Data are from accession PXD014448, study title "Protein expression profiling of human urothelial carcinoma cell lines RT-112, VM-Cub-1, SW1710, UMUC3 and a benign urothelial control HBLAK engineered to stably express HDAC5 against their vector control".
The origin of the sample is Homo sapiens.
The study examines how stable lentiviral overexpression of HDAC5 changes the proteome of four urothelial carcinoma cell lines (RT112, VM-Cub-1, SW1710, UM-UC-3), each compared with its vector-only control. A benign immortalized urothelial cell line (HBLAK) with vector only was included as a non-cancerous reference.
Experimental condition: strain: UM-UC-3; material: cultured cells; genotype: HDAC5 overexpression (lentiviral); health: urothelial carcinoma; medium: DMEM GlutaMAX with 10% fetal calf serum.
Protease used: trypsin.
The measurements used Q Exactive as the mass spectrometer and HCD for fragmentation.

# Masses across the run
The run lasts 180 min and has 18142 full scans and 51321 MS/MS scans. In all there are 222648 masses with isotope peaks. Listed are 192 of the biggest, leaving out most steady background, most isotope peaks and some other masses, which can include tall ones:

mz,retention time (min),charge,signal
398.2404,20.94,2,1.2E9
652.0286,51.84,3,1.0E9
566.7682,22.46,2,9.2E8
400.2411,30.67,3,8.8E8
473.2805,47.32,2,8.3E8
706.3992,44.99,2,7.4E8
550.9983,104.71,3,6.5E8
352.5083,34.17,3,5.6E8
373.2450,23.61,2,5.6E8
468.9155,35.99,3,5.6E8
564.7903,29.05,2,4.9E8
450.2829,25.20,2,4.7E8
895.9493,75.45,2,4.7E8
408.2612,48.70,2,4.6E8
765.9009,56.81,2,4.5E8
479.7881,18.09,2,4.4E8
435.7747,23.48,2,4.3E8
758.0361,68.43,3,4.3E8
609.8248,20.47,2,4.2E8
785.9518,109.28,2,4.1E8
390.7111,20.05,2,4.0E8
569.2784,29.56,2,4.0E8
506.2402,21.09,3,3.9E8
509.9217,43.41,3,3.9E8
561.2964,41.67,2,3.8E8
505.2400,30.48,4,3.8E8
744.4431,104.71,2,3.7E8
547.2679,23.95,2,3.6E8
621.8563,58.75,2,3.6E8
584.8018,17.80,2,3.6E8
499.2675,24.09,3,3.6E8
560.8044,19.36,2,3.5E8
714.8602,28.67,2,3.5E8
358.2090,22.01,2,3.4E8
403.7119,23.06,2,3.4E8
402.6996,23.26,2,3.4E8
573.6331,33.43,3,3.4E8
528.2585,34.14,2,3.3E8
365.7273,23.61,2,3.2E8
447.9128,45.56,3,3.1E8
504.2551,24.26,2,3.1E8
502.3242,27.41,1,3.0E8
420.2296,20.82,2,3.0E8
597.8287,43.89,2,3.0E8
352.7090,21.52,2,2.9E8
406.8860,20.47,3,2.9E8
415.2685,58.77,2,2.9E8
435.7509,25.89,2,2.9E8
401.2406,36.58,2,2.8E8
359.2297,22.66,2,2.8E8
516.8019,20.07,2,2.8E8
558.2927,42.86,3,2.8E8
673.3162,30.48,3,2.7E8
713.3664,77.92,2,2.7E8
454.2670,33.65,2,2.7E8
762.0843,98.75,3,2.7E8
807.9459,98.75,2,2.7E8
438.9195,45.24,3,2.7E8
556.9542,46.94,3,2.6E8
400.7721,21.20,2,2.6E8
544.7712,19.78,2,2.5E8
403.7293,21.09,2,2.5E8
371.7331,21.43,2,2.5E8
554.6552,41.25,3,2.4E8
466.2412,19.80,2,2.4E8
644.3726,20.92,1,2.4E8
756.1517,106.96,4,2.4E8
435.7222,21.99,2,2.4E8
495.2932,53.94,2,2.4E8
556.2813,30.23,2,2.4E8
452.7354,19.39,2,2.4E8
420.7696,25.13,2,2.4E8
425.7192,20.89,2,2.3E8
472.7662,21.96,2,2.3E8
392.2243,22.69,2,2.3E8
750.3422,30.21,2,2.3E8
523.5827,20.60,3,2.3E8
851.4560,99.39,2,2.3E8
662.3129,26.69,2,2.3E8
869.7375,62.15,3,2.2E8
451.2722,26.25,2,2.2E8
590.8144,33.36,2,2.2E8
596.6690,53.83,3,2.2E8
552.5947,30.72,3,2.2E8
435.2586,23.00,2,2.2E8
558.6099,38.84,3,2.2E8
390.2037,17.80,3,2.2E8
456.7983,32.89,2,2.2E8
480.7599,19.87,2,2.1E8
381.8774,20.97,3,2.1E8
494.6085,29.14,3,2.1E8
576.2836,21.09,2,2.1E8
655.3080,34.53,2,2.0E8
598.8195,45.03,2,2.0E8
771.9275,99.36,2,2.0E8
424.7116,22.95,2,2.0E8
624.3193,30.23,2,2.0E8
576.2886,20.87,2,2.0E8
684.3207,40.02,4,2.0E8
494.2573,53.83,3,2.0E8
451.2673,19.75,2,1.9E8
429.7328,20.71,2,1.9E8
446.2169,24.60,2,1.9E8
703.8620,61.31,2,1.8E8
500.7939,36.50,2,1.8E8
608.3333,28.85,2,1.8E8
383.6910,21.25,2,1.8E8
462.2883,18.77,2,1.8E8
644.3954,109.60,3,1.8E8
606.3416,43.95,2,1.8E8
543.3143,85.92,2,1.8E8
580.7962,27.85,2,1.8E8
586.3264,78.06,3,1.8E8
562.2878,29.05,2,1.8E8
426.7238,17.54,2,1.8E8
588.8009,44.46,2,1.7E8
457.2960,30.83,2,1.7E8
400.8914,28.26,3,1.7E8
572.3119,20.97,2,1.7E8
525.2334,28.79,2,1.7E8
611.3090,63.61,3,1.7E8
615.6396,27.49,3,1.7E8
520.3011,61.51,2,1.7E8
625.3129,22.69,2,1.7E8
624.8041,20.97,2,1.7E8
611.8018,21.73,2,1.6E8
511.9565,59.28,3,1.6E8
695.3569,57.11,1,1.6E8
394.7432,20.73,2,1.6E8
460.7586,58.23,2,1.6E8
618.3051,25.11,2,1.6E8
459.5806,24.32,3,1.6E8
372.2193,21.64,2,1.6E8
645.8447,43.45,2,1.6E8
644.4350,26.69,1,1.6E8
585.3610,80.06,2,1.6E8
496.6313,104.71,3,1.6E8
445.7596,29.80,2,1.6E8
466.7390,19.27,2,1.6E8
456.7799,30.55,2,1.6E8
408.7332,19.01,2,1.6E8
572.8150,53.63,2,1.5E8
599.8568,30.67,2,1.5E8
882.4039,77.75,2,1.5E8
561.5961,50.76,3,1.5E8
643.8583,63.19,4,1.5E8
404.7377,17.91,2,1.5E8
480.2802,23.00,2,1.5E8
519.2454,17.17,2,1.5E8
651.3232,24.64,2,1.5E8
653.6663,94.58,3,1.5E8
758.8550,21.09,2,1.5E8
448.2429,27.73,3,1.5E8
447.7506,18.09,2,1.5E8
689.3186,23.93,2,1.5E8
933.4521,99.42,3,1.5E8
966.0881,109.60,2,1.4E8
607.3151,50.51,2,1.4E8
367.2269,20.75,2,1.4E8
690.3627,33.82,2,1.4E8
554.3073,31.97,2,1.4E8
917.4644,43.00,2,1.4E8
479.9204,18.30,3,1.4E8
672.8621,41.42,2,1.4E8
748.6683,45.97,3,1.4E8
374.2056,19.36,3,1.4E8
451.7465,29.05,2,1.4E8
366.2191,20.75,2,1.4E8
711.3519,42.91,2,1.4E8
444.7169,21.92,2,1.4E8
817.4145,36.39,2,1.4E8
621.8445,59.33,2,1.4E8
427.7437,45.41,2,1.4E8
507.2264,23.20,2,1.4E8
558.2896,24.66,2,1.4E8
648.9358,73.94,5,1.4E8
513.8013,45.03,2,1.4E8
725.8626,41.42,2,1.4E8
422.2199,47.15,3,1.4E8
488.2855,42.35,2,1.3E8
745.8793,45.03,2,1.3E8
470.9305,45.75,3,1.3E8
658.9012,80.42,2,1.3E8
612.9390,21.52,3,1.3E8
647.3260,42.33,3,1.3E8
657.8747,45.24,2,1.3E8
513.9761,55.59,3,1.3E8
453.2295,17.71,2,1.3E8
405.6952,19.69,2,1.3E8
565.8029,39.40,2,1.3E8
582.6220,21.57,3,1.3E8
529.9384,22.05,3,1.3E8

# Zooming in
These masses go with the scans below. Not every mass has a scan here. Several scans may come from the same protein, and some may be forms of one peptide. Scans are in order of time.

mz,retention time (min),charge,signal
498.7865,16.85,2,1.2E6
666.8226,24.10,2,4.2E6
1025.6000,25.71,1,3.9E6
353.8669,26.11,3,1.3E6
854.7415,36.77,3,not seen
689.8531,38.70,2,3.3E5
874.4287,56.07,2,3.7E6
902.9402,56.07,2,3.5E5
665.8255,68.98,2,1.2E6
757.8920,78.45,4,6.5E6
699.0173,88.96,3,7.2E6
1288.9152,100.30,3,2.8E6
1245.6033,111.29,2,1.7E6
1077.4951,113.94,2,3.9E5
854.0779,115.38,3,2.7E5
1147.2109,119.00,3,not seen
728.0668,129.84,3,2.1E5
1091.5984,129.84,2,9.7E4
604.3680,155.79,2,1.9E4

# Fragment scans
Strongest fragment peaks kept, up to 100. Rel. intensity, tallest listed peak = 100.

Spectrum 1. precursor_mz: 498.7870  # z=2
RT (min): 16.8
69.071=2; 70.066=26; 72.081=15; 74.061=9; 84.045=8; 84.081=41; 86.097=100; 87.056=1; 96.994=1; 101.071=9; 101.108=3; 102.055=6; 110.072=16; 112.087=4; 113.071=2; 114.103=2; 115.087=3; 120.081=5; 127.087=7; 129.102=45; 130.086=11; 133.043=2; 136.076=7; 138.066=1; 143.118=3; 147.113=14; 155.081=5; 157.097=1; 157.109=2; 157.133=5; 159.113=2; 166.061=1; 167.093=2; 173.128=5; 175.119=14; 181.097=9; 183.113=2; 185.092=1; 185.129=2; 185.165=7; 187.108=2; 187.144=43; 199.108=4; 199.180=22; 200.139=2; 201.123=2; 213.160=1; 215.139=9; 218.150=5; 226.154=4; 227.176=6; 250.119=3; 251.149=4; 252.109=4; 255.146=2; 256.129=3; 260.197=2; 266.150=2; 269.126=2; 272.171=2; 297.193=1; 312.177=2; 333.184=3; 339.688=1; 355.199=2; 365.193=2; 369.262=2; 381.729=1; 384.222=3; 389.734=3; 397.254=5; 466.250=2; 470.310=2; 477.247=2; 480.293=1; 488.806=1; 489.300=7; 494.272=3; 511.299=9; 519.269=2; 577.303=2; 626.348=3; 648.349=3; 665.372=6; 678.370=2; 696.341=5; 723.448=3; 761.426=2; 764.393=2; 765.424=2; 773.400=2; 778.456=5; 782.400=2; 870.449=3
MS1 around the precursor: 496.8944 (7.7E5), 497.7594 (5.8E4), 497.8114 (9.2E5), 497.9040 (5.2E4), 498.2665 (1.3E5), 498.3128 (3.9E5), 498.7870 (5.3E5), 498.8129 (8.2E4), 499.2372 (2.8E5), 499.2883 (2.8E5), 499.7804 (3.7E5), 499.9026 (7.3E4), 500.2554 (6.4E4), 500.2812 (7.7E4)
Candidates, best first: no peptide assigned

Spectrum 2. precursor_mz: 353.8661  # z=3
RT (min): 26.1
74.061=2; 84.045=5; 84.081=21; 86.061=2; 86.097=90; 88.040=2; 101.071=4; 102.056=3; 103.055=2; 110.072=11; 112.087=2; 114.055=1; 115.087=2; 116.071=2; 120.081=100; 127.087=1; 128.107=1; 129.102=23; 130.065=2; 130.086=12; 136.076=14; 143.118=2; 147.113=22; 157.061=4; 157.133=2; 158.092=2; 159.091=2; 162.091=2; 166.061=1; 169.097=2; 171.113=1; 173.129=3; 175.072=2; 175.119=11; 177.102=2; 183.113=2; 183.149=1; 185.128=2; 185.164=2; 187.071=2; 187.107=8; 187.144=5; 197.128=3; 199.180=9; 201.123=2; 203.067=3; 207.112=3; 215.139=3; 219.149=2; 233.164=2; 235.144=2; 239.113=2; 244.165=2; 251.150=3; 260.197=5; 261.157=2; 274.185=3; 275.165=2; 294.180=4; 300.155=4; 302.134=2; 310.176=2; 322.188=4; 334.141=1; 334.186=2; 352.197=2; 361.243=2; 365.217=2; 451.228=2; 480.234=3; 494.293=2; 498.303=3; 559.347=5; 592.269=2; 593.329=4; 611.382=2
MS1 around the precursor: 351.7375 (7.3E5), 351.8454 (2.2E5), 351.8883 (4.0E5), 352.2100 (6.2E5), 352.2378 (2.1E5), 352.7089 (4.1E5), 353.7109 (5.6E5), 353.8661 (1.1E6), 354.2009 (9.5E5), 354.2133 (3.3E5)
Candidates, best first:
  FSDVLHTIK - 99%
Protein: 1-phosphatidylinositol 4,5-bisphosphate phosphodiesterase gamma-1 (PLCG1, P19174)
Peak identities: 147.113 y(1), 74.061 y(1)++, 260.197 y(2), 361.243 y(3), 498.303 y(4), 611.382 y(5), 129.102 y(1)-H2O, 130.086 y(1)-NH3, 207.112 a(2), 175.072 internal SD-CO, 187.144 internal TI-CO, 197.128 internal TI-H2O, 203.067 internal SD, 215.139 internal TI, 239.113 internal HT, 251.150 internal LH, 302.134 internal SDV, 334.186 internal LHT-H2O, 352.197 internal LHT, 84.081 immonium K-NH3, 86.097 immonium L/I, 88.040 immonium D, 110.072 immonium H, 120.081 immonium F

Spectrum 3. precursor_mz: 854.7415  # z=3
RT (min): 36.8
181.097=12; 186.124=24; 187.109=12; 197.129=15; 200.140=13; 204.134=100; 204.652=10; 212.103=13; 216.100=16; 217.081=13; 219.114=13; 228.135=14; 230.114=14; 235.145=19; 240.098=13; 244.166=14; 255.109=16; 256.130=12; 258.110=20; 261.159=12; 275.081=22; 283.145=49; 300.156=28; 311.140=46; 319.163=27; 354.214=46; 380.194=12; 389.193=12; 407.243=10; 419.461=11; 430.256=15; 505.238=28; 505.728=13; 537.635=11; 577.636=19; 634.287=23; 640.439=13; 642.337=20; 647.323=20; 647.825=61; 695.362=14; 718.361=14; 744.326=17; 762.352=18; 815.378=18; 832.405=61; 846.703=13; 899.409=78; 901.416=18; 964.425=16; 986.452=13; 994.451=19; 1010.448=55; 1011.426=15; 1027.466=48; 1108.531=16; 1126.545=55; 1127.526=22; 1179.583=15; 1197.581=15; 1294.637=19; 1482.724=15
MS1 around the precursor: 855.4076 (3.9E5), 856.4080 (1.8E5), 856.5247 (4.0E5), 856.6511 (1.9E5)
Candidates, best first:
  KTQTVC(cam)NFTDGALVQHQEWDGK - 99%
Protein: Fatty acid-binding protein 5 (FABP5, Q01469)
Peak identities: 204.134 y(2), 319.163 y(3), 505.238 y(4), 634.287 y(5), 762.352 y(6), 899.409 y(7), 1027.466 y(8), 1126.545 y(9), 1482.724 y(13), 718.361 b(6), 832.405 b(7), 186.124 y(2)-H2O, 187.109 y(2)-NH3, 744.326 y(6)-H2O, 1010.448 y(8)-NH3, 505.728 y(8)-NH3++, 1108.531 y(9)-H2O, 647.323 y(11)-NH3++, 994.451 y(17)-NH3++, 815.378 b(7)-NH3, 200.140 internal VQ-CO, 212.103 internal TQ-H2O, 217.081 internal TD, 228.135 internal VQ, 230.114 internal TQ, 240.098 internal QE-H2O, 258.110 internal QE, 275.081 internal C(cam)N

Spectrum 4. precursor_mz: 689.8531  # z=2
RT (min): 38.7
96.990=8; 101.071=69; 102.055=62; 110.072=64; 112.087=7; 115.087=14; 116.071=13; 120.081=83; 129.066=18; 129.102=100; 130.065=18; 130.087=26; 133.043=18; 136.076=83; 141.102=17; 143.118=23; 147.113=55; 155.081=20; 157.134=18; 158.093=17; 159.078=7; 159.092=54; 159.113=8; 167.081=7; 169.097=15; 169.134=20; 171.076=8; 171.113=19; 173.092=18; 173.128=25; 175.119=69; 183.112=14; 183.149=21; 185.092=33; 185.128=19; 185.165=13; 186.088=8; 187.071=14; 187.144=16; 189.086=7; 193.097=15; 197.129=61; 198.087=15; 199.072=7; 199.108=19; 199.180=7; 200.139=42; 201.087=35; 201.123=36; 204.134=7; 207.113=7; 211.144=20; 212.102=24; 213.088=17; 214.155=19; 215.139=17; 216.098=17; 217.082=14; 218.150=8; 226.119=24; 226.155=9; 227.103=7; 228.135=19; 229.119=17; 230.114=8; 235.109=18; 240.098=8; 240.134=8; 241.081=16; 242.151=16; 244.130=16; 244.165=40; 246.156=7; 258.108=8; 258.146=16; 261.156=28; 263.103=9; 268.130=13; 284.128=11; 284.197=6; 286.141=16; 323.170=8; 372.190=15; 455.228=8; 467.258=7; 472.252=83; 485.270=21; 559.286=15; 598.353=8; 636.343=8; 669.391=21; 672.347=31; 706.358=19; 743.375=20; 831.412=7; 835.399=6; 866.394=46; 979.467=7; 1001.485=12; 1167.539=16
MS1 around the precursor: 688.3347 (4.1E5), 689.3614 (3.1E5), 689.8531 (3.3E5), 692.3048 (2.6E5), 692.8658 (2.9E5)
Candidates, best first:
  IPSTIC(cam)FGQGAAR selected as M+1 - 85%
Protein: Zinc finger protein 511 (ZNF511, Q8NB15)
Peak identities: 175.119 y(1), 246.156 y(2), 559.286 y(6), 706.358 y(7), 866.394 y(8), 979.467 y(9), 1167.539 y(11), 211.144 b(2), 672.347 b(6), 158.093 y(1)-NH3, 183.149 a(2), 101.071 immonium Q, 112.087 immonium R-NH3, 120.081 immonium F, 133.043 immonium C(cam)

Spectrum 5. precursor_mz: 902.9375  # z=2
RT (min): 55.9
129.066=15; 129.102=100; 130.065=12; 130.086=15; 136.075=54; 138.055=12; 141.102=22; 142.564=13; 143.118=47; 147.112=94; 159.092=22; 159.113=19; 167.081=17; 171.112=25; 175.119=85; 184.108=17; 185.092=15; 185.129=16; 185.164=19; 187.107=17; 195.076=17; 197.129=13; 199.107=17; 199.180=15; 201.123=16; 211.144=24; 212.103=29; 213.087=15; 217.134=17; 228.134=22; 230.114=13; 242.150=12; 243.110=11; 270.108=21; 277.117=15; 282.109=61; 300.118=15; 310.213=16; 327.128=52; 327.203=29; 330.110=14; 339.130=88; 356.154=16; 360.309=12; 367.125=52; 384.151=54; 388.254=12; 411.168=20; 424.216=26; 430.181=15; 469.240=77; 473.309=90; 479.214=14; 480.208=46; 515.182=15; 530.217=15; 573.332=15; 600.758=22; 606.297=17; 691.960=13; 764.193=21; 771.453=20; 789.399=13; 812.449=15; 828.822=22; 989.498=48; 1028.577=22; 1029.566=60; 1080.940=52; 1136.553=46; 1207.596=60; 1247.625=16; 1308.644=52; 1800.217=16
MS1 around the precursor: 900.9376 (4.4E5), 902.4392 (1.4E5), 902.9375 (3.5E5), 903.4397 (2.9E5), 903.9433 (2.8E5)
Candidates, best first:
  (cam)-GPDGLTAFEATDNQAIK - 60%
Protein: Myotrophin (MTPN, P58546), if the peptide is right
Peak identities: 147.112 y(1), 573.332 y(5), 789.399 y(7), 989.498 y(9), 1136.553 y(10), 1207.596 y(11), 1308.644 y(12), 212.103 b(2), 327.128 b(3), 384.151 b(4), 129.102 y(1)-H2O, 130.086 y(1)-NH3, 184.108 a(2), 356.154 a(4), 270.108 internal PDG

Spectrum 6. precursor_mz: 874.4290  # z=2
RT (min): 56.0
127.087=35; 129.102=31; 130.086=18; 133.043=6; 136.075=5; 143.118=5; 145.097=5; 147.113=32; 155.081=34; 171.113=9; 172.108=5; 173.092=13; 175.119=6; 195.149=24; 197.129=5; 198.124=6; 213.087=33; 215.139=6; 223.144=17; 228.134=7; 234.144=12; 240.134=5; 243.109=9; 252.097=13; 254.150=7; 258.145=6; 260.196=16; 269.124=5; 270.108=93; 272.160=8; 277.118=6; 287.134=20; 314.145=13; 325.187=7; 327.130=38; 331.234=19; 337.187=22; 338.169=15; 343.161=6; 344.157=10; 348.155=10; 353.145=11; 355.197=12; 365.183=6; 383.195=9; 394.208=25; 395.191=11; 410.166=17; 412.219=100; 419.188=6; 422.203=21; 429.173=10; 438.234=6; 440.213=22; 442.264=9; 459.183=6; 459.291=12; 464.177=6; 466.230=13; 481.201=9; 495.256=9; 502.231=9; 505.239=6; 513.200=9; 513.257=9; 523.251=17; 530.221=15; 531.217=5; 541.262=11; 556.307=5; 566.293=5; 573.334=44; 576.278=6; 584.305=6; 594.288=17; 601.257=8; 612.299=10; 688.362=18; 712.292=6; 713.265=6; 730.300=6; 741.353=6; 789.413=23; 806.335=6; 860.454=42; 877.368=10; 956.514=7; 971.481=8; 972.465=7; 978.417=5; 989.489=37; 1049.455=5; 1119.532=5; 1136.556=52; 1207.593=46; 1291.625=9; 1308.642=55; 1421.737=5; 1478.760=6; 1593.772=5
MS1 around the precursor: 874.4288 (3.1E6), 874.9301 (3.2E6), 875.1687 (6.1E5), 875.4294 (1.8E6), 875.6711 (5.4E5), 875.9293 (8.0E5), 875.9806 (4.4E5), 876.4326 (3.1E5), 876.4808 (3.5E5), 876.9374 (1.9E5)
Candidates, best first:
  GPDGLTAFEATDNQAIK - 99%
Protein: Myotrophin (MTPN, P58546)
Peak identities: 147.113 y(1), 260.196 y(2), 331.234 y(3), 459.291 y(4), 573.334 y(5), 688.362 y(6), 789.413 y(7), 860.454 y(8), 989.489 y(9), 1136.556 y(10), 1207.593 y(11), 1308.642 y(12), 1421.737 y(13), 1593.772 y(15), 155.081 b(2), 270.108 b(3), 327.130 b(4), 440.213 b(5), 541.262 b(6), 612.299 b(7), 129.102 y(1)-H2O, 130.086 y(1)-NH3, 442.264 y(4)-NH3, 556.307 y(5)-NH3, 971.481 y(9)-H2O, 972.465 y(9)-NH3, 1119.532 y(10)-NH3, 1291.625 y(12)-NH3, 252.097 b(3)-H2O, 422.203 b(5)-H2O, 523.251 b(6)-H2O, 594.288 b(7)-H2O, 741.353 b(8)-H2O, 127.087 a(2), 412.219 a(5), 584.305 a(7), 143.118 internal GL-CO, 145.097 internal TA-CO, 171.113 internal GL, 173.092 internal TA, 197.129 internal LT-H2O, 213.087 internal PD, 215.139 internal LT, 243.109 internal NQ, 254.150 internal GLT-H2O, 272.160 internal GLT, 277.118 internal FE, 314.145 internal NQA, 348.155 internal AFE, 383.195 internal PDGL, 429.173 internal DNQA, 459.183 internal TDNQ

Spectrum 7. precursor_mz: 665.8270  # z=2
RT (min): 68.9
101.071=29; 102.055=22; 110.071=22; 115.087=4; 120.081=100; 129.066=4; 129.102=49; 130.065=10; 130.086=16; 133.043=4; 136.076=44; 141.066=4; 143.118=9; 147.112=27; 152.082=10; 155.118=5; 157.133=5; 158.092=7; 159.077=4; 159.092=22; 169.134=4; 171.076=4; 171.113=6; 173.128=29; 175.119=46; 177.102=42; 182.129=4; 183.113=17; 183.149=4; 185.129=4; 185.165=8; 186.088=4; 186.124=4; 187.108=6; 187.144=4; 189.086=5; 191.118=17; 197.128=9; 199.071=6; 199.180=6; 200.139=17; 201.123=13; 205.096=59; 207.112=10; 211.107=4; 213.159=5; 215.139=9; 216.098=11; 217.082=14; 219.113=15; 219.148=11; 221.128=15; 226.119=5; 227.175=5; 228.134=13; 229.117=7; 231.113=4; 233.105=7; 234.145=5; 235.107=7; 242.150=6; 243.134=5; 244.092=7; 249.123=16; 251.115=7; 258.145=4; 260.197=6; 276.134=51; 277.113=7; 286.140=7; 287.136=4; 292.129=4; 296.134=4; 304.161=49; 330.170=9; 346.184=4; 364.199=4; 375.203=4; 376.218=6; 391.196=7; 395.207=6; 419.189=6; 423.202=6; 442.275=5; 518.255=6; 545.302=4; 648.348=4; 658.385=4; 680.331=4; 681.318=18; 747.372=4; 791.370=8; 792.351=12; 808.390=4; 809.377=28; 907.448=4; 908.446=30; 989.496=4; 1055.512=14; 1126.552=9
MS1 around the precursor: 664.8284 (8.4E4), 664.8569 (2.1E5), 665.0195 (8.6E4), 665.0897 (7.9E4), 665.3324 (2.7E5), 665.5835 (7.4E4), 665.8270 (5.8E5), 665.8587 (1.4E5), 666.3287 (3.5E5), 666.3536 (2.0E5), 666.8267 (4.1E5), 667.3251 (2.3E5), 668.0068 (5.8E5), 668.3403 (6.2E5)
Candidates, best first:
  GFAFVQYVN(deam)ER - 99%
Protein: Heterogeneous nuclear ribonucleoproteins C1/C2 (HNRNPC, P07910)
Peak identities: 175.119 y(1), 304.161 y(2), 419.189 y(3), 518.255 y(4), 681.318 y(5), 809.377 y(6), 908.446 y(7), 1055.512 y(8), 1126.552 y(9), 205.096 b(2), 276.134 b(3), 423.202 b(4), 158.092 y(1)-NH3, 287.136 y(2)-NH3, 791.370 y(6)-H2O, 792.351 y(6)-NH3, 177.102 a(2), 395.207 a(4), 191.118 internal FA-CO, 200.139 internal VQ-CO, 219.113 internal FA, 228.134 internal VQ, 292.129 internal QY, 375.203 internal FVQ, 391.196 internal VQY, 101.071 immonium Q, 102.055 immonium E, 120.081 immonium F, 136.076 immonium Y

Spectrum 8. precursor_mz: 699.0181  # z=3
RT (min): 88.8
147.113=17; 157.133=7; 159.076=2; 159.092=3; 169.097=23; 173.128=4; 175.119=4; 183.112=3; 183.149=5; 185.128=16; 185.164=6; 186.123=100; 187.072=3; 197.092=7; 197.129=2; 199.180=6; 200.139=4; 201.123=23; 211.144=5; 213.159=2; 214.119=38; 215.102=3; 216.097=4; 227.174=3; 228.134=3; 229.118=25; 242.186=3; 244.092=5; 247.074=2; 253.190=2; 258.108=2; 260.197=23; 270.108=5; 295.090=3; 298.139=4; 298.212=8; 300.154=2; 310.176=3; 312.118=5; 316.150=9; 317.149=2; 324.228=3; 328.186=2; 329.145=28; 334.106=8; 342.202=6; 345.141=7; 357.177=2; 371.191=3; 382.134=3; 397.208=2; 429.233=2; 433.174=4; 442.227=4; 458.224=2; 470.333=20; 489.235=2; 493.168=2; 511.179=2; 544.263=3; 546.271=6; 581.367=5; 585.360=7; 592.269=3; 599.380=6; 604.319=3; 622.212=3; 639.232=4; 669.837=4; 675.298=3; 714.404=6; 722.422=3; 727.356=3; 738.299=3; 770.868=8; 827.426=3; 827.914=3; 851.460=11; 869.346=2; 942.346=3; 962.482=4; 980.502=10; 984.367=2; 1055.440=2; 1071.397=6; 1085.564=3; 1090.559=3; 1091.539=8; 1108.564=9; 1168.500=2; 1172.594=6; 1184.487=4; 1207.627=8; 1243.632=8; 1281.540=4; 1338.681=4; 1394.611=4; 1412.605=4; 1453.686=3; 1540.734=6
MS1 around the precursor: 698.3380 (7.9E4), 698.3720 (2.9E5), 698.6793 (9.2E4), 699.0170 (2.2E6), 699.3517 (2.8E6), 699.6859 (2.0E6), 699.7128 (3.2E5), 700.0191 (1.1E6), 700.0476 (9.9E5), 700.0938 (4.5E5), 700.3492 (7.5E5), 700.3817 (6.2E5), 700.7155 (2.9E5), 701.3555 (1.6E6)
Candidates, best first:
  NVDLLSDMVQEHDEPILK - 99%
Protein: Nucleosome assembly protein 1-like 1 (NAP1L1, P55209)
Peak identities: 147.113 y(1), 260.197 y(2), 470.333 y(4), 599.380 y(5), 714.404 y(6), 851.460 y(7), 980.502 y(8), 1108.564 y(9), 1207.627 y(10), 604.319 y(10)++, 1338.681 y(11), 669.837 y(11)++, 1453.686 y(12), 727.356 y(12)++, 1540.734 y(13), 770.868 y(13)++, 214.119 b(2), 329.145 b(3), 442.227 b(4), 242.186 y(2)-H2O, 581.367 y(5)-H2O, 962.482 y(8)-H2O, 1090.559 y(9)-H2O, 1091.539 y(9)-NH3, 546.271 y(9)-NH3++, 197.092 b(2)-NH3, 312.118 b(3)-NH3, 186.123 a(2), 173.128 internal LS-CO, 183.112 internal LS-H2O, 183.149 internal PI-CO, 199.180 internal LL-CO, 200.139 internal VQ-CO, 201.123 internal LS, 211.144 internal PI, 215.102 internal VD, 227.174 internal LL, 228.134 internal VQ, 229.118 internal DL, 247.074 internal DM, 258.108 internal QE, 298.139 internal LSD-H2O, 316.150 internal LSD, 324.228 internal PIL, 328.186 internal VDL, 334.106 internal SDM, 342.202 internal DLL, 357.177 internal VQE, 382.134 internal EHD, 429.233 internal DLLS, 433.174 internal SDMV, 511.179 internal EHDE

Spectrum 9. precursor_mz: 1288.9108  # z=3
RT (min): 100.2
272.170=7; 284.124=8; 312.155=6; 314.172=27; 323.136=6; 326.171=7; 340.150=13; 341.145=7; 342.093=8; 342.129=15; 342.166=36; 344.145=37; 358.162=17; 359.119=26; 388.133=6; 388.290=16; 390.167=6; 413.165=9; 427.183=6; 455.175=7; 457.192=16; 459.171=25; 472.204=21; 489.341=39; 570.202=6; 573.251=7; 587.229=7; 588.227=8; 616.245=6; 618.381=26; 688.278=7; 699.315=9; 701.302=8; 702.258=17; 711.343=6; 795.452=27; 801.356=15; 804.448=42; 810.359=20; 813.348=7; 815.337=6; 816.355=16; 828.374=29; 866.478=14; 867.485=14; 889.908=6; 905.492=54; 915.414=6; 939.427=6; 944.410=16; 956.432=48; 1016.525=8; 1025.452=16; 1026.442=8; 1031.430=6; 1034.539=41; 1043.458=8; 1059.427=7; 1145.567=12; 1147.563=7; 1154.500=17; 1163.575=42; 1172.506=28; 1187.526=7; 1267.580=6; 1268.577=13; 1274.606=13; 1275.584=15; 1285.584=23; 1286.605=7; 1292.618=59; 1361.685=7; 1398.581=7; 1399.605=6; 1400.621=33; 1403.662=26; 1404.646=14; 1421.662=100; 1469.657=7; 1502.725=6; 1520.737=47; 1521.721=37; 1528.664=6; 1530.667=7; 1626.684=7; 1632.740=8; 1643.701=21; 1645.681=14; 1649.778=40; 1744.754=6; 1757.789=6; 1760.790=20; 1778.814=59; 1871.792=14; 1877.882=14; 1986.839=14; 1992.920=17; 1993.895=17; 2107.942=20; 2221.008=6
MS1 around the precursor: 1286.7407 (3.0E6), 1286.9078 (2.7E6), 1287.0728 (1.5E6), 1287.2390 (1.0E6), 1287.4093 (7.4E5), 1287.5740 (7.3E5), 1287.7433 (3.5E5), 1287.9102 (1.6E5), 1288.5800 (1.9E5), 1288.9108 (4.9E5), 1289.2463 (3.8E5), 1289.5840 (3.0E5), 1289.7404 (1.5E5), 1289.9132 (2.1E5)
Candidates, best first:
  ADIDNK(carb)EQSELDQDLDDVEEVEEEETGEETKLK - 85%
Protein: Nucleosome assembly protein 1-like 1 (NAP1L1, P55209)
Peak identities: 388.290 y(3), 489.341 y(4), 618.381 y(5), 804.448 y(7), 905.492 y(8), 1034.539 y(9), 1163.575 y(10), 1292.618 y(11), 1421.662 y(12), 711.343 y(12)++, 1520.737 y(13), 1649.778 y(14), 1778.814 y(15), 889.908 y(15)++, 1877.882 y(16), 1992.920 y(17), 2107.942 y(18), 2221.008 y(19), 1286.605 b(11), 701.302 b(12)++, 1757.789 b(15), 1016.525 y(9)-H2O, 1145.567 y(10)-H2O, 1274.606 y(11)-H2O, 1275.584 y(11)-NH3, 1403.662 y(12)-H2O, 1404.646 y(12)-NH3, 1502.725 y(13)-H2O, 1632.740 y(14)-NH3, 1760.790 y(15)-H2O, 939.427 b(8)-H2O, 1026.442 b(9)-H2O, 1268.577 b(11)-H2O, 1626.684 b(14)-H2O, 340.150 internal ELD-H2O, 344.145 internal DID, 358.162 internal ELD, 359.119 internal DQD, 388.133 internal EEE, 459.171 internal DLDD, 472.204 internal LDQD

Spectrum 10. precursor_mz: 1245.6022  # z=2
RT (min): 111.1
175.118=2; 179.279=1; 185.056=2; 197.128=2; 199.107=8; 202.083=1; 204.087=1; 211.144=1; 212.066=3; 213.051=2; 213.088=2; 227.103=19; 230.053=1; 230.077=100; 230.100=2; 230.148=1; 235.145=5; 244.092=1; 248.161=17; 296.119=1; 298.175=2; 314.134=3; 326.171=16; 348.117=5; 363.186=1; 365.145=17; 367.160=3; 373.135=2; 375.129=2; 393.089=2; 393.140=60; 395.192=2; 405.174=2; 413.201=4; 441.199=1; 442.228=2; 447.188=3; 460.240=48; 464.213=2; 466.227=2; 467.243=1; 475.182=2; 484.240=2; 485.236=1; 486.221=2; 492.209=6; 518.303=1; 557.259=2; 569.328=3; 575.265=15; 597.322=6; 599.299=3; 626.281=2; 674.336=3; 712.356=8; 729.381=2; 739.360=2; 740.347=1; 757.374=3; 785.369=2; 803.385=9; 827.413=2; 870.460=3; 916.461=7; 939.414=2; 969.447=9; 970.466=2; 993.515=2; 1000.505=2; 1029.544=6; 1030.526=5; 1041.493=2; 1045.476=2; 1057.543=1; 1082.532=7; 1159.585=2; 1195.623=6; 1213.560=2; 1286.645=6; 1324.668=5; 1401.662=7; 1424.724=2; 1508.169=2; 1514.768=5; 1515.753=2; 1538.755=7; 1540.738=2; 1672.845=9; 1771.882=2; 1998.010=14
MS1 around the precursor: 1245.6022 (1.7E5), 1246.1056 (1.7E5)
Candidates, best first: no reliable match
A peptide near this m/z would explain some peaks: DNYVPEVSALDQEIIEVDPDTK (2+, m/z 1245.10): 230.077 b(2), 248.161 y(2), 363.186 y(3), 393.140 b(3), 460.240 y(4), 492.209 b(4), 575.265 y(5), 674.336 y(6), 916.461 y(8), 1029.544 y(9), 1286.645 y(11), 1514.768 y(13)

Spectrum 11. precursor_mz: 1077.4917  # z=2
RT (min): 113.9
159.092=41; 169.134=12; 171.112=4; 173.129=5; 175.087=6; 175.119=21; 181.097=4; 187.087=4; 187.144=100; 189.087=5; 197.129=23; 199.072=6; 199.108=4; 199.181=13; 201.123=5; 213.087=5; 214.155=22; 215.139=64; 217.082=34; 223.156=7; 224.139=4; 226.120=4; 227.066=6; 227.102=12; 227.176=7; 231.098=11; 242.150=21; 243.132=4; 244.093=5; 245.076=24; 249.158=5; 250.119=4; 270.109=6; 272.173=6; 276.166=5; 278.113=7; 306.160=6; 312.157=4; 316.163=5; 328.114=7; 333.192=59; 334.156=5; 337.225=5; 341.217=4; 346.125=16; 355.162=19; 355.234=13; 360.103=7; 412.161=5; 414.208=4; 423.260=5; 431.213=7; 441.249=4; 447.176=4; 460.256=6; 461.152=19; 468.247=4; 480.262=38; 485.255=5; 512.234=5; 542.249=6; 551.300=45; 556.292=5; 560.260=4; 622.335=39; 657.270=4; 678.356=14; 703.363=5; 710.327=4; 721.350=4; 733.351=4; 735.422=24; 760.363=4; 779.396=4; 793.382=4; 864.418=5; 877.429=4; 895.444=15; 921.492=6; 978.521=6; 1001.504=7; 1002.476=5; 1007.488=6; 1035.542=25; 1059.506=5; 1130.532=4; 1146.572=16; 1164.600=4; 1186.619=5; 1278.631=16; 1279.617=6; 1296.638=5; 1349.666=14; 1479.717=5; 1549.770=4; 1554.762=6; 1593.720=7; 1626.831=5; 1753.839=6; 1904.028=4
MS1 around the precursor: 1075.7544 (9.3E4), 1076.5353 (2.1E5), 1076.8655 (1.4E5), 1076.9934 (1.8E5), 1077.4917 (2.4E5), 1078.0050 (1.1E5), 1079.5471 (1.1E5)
Candidates, best first:
  TLTDEDEADQGGWLAAFWK selected as M+1 - 90%
Protein: RNA cytidine acetyltransferase (NAT10, Q9H0A0)
Peak identities: 333.192 y(2), 480.262 y(3), 551.300 y(4), 622.335 y(5), 735.422 y(6), 921.492 y(7), 978.521 y(8), 1035.542 y(9), 1278.631 y(11), 1349.666 y(12), 1593.720 y(14), 215.139 b(2), 431.213 b(4), 560.260 b(5), 316.163 y(2)-NH3, 1146.572 y(10)-NH3, 197.129 b(2)-H2O, 542.249 b(5)-H2O, 657.270 b(6)-H2O, 187.144 a(2), 189.087 internal TD-CO, 199.072 internal TD-H2O, 217.082 internal TD, 227.066 internal DE-H2O, 244.093 internal DQ, 245.076 internal DE, 306.160 internal FW-CO, 328.114 internal TDE-H2O, 334.156 internal FW, 346.125 internal TDE, 360.103 internal DED, 461.152 internal TDED, 159.092 immonium W

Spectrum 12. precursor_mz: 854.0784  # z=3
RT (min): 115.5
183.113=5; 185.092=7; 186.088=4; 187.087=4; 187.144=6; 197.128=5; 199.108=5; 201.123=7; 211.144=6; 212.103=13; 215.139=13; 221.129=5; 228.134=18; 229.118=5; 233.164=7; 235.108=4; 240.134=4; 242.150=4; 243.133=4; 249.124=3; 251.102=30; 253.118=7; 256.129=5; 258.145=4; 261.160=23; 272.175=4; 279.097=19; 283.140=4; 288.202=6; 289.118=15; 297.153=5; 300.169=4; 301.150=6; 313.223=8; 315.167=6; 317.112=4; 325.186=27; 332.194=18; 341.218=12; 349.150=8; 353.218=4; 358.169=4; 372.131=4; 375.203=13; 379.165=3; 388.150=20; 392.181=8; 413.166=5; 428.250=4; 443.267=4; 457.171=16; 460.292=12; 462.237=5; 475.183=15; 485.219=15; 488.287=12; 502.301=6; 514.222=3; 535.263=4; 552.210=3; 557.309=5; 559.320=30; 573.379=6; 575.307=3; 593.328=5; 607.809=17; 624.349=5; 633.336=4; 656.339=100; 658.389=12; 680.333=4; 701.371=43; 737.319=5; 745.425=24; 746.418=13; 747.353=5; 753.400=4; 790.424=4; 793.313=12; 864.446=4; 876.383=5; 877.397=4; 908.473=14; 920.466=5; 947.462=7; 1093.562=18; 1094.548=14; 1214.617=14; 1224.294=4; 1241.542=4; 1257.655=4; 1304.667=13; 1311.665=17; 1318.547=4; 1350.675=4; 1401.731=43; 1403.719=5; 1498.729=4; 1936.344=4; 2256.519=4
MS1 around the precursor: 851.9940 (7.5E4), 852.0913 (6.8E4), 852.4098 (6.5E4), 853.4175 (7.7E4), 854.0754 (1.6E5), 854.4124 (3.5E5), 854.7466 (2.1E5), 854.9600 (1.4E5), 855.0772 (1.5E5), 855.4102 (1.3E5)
Candidates, best first:
  DYIC(cam)PNIWLEYGQYSVGGIGQK - 99%
Protein: Spliceosome associated factor 3, U4/U6 recycling protein (SART3, Q15020)
Peak identities: 332.194 y(3), 502.301 y(5), 559.320 y(6), 658.389 y(7), 745.425 y(8), 908.473 y(9), 1093.562 y(11), 1498.729 y(14), 279.097 b(2), 392.181 b(3), 552.210 b(4), 876.383 b(7), 258.145 y(2)-NH3, 315.167 y(3)-NH3, 428.250 y(4)-NH3, 947.462 y(17)-H2O++, 251.102 a(2), 228.134 internal GGI, 301.150 internal SVGG, 325.186 internal PNI, 349.150 internal YGQ, 372.131 internal C(cam)PN, 485.219 internal IC(cam)PN, 624.349 internal PNIWL

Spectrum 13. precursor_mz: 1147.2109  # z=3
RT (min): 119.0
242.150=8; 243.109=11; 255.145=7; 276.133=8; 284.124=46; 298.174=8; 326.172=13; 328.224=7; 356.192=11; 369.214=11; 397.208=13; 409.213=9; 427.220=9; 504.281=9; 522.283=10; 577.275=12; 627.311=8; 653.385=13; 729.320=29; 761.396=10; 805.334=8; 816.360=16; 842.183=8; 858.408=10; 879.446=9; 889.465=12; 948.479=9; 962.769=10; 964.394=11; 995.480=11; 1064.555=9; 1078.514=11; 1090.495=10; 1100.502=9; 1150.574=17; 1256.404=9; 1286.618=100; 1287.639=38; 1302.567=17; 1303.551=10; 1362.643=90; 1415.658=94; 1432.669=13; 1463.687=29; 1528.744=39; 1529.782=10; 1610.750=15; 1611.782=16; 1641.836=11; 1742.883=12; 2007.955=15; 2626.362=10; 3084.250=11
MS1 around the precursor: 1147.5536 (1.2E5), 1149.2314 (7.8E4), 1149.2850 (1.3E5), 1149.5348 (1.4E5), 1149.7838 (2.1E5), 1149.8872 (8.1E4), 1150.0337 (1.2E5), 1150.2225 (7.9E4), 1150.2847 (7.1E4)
Candidates, best first:
  QNIPLDGHEADEIPEGLFTPDNFQALLEC(cam)R selected as M+1 - 90%
Protein: 52 kDa repressor of the inhibitor of the protein kinase (THAP12, O43422)
Peak identities: 577.275 y(4), 761.396 y(6), 889.465 y(7), 1150.574 y(9), 1362.643 y(11), 1463.687 y(12), 1610.750 y(13), 243.109 b(2), 356.192 b(3), 1432.669 b(13), 858.408 b(16)++, 995.480 y(17)-NH3++, 1302.567 b(12)-NH3, 1415.658 b(13)-NH3, 1078.514 b(20)-H2O++, 284.124 internal PEG, 326.172 internal PLD, 397.208 internal IPEG

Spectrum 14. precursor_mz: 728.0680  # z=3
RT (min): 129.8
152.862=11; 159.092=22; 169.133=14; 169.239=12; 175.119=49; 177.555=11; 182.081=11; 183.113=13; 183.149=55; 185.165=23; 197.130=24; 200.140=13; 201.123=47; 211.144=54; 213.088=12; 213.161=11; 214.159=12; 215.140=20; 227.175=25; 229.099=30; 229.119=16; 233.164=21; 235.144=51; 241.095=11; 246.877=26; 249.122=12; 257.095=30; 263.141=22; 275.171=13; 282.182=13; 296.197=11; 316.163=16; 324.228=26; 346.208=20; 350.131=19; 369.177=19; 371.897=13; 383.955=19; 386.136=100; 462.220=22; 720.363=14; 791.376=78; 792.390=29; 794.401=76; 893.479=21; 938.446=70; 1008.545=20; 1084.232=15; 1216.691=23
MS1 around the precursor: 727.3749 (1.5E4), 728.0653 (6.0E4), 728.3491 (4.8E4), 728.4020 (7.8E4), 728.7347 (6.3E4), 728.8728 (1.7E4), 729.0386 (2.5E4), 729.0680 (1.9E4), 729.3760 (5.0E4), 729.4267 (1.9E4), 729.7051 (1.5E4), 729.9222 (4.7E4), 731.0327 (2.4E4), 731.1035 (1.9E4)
Candidates, best first:
  VYADASLVFPLLVAETFAQK - 90%
Protein: Deoxyhypusine synthase (DHPS, P49366)
Peak identities: 275.171 y(2), 346.208 y(3), 794.401 y(7), 893.479 y(8), 1216.691 y(11), 263.141 b(2), 720.363 b(7), 316.163 b(3)-H2O, 235.144 a(2)

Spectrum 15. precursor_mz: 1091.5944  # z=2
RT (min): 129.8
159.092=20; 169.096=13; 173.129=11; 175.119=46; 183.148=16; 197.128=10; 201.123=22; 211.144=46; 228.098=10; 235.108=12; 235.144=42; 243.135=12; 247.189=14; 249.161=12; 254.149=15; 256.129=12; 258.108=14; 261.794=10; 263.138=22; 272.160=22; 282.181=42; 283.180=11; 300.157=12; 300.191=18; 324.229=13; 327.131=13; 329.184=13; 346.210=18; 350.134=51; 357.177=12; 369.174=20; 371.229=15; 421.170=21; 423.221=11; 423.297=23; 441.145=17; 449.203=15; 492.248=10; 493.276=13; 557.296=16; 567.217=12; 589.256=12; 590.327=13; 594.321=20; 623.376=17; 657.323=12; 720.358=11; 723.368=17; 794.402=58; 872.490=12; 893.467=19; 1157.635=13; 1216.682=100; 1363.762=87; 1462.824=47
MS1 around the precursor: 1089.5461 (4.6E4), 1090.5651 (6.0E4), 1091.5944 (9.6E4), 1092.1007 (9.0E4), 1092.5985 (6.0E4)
Same neutral mass as scan 14, in a different charge state and at about the same time. Shared peaks include that scan's b(2), b(7), y(3), y(7), y(8) and y(11).
Candidates, best first:
  VYADASLVFPLLVAETFAQK - 99%
Protein: Deoxyhypusine synthase (DHPS, P49366)
Peak identities: 346.210 y(3), 493.276 y(4), 594.321 y(5), 723.368 y(6), 794.402 y(7), 893.467 y(8), 1216.682 y(11), 1363.762 y(12), 1462.824 y(13), 263.138 b(2), 449.203 b(4), 720.358 b(7), 329.184 y(3)-NH3, 589.256 b(6)-H2O, 235.144 a(2), 173.129 internal SL-CO, 183.148 internal PL-CO, 201.123 internal SL, 211.144 internal PL, 235.108 internal YA, 254.149 internal ASL-H2O, 258.108 internal ADA, 272.160 internal ASL, 282.181 internal SLV-H2O, 300.157 internal VAE, 300.191 internal SLV, 324.229 internal PLL, 350.134 internal YAD, 371.229 internal ASLV, 421.170 internal YADA, 423.297 internal PLLV, 623.376 internal PLLVAE

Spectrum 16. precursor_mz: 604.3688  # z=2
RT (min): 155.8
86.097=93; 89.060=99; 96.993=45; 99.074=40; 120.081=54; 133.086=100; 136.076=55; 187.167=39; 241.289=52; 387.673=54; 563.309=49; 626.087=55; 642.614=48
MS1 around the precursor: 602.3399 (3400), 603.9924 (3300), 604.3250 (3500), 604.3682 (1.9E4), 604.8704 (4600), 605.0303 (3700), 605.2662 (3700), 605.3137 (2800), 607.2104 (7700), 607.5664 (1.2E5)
Candidates, best first:
  TSKFVLRISR selected as M+1 - 40%
Protein: Transcription initiation factor TFIID subunit 5 (TAF5, Q15542), if the peptide is right
Peak identities: 563.309 b(5), 86.097 immonium L/I, 120.081 immonium F

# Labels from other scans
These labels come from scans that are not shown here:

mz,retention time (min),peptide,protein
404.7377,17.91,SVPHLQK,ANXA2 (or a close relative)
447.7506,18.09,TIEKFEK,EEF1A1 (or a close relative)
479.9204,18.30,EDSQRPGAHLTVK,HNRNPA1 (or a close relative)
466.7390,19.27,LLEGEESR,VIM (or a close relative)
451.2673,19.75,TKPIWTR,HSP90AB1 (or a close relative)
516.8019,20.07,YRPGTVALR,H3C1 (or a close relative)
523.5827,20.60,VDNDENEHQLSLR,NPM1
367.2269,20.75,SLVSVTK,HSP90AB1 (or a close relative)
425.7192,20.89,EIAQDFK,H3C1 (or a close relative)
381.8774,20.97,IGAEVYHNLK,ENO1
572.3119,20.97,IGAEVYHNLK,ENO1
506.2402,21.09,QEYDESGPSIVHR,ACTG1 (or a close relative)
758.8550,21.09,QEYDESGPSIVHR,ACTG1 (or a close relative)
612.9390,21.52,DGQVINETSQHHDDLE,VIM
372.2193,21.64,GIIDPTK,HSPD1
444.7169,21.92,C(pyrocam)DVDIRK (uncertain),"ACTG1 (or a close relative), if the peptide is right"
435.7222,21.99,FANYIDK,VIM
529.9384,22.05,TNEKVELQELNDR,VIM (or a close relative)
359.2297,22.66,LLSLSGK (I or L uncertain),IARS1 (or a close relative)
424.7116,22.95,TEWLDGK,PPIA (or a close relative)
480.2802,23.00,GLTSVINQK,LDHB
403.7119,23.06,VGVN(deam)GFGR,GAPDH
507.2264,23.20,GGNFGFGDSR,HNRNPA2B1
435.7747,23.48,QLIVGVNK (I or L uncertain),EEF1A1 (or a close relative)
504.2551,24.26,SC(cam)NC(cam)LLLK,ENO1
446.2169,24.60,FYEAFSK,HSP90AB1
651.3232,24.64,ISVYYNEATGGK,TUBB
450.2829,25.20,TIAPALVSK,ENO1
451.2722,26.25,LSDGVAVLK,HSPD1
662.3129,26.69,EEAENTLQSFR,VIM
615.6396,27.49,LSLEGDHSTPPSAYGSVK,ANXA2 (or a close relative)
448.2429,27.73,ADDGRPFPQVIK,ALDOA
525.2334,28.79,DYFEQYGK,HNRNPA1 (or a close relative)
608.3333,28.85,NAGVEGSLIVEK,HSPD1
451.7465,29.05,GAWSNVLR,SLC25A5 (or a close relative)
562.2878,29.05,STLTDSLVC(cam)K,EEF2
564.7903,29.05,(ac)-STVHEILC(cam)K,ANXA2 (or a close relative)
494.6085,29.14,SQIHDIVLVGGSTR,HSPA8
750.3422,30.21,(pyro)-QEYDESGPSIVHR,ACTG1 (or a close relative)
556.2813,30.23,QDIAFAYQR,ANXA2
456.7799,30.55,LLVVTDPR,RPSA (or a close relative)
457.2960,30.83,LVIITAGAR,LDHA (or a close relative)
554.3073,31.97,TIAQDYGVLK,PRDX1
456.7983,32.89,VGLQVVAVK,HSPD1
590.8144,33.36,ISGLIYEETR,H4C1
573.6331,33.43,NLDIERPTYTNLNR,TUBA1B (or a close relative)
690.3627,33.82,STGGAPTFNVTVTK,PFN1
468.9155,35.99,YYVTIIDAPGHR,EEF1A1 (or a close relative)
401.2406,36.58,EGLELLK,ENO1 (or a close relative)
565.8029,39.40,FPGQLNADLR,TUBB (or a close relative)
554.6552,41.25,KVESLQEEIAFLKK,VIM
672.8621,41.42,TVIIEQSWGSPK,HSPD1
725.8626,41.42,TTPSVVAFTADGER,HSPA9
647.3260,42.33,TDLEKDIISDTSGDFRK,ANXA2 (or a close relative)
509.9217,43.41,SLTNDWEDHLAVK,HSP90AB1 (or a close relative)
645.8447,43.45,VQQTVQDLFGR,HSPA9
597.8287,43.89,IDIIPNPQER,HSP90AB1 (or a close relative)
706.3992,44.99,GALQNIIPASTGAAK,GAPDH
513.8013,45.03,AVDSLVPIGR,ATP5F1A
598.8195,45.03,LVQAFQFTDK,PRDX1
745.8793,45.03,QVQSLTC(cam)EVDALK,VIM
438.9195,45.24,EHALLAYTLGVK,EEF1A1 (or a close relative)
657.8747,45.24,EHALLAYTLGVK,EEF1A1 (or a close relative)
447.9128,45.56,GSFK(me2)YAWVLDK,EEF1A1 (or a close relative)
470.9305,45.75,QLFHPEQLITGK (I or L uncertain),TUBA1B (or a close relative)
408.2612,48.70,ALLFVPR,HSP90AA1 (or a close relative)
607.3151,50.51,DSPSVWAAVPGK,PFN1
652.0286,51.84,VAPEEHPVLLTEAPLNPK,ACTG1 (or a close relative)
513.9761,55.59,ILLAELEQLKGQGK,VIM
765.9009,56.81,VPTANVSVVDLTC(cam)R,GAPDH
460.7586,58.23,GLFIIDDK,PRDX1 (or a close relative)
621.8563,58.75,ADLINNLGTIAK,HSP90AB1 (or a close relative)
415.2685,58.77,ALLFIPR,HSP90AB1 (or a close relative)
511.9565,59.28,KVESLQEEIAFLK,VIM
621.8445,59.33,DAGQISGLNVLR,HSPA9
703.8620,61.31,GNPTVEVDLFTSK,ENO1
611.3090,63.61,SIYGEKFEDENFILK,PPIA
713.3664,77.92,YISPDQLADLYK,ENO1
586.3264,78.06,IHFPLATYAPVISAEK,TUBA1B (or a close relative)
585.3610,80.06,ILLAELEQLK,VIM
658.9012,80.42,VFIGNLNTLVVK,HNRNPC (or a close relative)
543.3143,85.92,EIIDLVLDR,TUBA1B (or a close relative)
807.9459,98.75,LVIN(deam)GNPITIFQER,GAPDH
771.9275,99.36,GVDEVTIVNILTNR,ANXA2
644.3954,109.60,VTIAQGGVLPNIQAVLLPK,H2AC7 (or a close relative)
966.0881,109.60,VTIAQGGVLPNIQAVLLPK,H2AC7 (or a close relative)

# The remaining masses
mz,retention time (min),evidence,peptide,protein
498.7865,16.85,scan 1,unassigned,-
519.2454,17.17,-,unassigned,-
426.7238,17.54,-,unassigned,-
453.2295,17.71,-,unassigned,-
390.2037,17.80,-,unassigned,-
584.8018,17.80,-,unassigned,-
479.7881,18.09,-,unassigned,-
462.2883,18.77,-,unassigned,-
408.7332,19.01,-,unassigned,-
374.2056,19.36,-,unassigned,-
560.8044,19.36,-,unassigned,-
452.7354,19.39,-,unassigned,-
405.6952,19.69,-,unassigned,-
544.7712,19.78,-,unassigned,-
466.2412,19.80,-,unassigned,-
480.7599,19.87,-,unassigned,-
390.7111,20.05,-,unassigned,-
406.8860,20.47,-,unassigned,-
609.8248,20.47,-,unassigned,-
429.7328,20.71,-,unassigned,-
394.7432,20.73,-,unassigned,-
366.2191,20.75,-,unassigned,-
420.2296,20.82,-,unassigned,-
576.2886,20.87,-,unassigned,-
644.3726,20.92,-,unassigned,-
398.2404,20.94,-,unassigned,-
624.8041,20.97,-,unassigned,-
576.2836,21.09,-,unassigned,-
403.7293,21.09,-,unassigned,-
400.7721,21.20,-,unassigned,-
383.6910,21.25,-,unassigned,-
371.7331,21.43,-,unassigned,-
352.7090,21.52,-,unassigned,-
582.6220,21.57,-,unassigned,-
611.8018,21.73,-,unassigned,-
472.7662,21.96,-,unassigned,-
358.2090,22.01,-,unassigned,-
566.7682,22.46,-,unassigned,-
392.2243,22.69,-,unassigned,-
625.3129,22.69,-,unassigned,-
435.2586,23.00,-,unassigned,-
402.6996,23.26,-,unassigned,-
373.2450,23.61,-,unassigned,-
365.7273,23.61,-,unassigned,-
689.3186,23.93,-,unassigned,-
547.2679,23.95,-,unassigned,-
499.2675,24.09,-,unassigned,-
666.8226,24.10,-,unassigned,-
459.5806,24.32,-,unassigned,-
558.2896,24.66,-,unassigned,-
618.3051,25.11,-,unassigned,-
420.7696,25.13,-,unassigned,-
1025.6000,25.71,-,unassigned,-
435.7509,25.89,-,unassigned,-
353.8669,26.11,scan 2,FSDVLHTIK,PLCG1
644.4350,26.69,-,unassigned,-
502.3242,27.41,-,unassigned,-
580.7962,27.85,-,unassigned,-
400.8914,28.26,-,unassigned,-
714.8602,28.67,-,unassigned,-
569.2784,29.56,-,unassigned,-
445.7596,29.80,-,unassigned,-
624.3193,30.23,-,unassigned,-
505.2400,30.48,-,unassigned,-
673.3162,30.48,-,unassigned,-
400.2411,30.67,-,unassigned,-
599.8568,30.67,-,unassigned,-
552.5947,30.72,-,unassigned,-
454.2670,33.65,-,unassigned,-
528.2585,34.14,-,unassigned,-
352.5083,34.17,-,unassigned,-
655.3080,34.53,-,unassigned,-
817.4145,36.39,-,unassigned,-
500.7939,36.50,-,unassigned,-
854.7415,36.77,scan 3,KTQTVC(cam)NFTDGALVQHQEWDGK,FABP5
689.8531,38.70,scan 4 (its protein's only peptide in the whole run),IPSTIC(cam)FGQGAAR selected as M+1,ZNF511 (rests on one peptide)
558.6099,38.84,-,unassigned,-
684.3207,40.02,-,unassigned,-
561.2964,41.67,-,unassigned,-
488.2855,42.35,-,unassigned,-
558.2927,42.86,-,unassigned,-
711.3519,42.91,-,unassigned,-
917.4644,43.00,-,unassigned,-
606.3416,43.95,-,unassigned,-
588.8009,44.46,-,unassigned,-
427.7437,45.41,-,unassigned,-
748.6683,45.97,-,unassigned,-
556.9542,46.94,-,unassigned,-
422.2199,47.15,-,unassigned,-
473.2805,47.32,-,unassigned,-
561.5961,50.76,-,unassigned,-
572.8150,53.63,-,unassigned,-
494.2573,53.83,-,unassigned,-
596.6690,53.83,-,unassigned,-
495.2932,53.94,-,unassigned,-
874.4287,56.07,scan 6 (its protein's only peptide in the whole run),GPDGLTAFEATDNQAIK,MTPN (rests on one peptide)
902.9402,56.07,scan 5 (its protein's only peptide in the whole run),(cam)-GPDGLTAFEATDNQAIK (uncertain),"MTPN, if the peptide is right (rests on one peptide)"
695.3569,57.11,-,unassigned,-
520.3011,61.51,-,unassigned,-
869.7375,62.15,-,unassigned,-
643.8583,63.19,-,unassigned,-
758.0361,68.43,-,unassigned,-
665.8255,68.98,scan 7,GFAFVQYVN(deam)ER,HNRNPC
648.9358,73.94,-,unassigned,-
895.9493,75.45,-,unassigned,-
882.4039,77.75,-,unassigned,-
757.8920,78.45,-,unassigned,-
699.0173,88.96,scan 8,NVDLLSDMVQEHDEPILK,NAP1L1
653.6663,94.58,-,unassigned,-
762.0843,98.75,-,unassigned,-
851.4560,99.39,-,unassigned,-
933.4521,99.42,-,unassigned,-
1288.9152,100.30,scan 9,ADIDNK(carb)EQSELDQDLDDVEEVEEEETGEETKLK,NAP1L1
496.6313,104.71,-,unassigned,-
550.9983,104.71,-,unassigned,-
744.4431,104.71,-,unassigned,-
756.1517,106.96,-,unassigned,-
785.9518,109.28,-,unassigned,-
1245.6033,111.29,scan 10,unassigned,-
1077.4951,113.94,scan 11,TLTDEDEADQGGWLAAFWK selected as M+1,NAT10
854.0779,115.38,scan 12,DYIC(cam)PNIWLEYGQYSVGGIGQK,SART3
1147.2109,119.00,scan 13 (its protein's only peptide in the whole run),QNIPLDGHEADEIPEGLFTPDNFQALLEC(cam)R selected as M+1,THAP12 (rests on one peptide)
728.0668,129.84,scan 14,VYADASLVFPLLVAETFAQK,DHPS
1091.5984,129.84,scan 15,VYADASLVFPLLVAETFAQK,DHPS
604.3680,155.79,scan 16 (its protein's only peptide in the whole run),TSKFVLRISR selected as M+1 (only a guess),"TAF5, if the peptide is right (rests on one peptide)"

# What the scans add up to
- Scans 8 and 9: 2 peptides of Nucleosome assembly protein 1-like 1 (NAP1L1, P55209). These scans cover residues 2-34 and 177-194 of its 391 residues.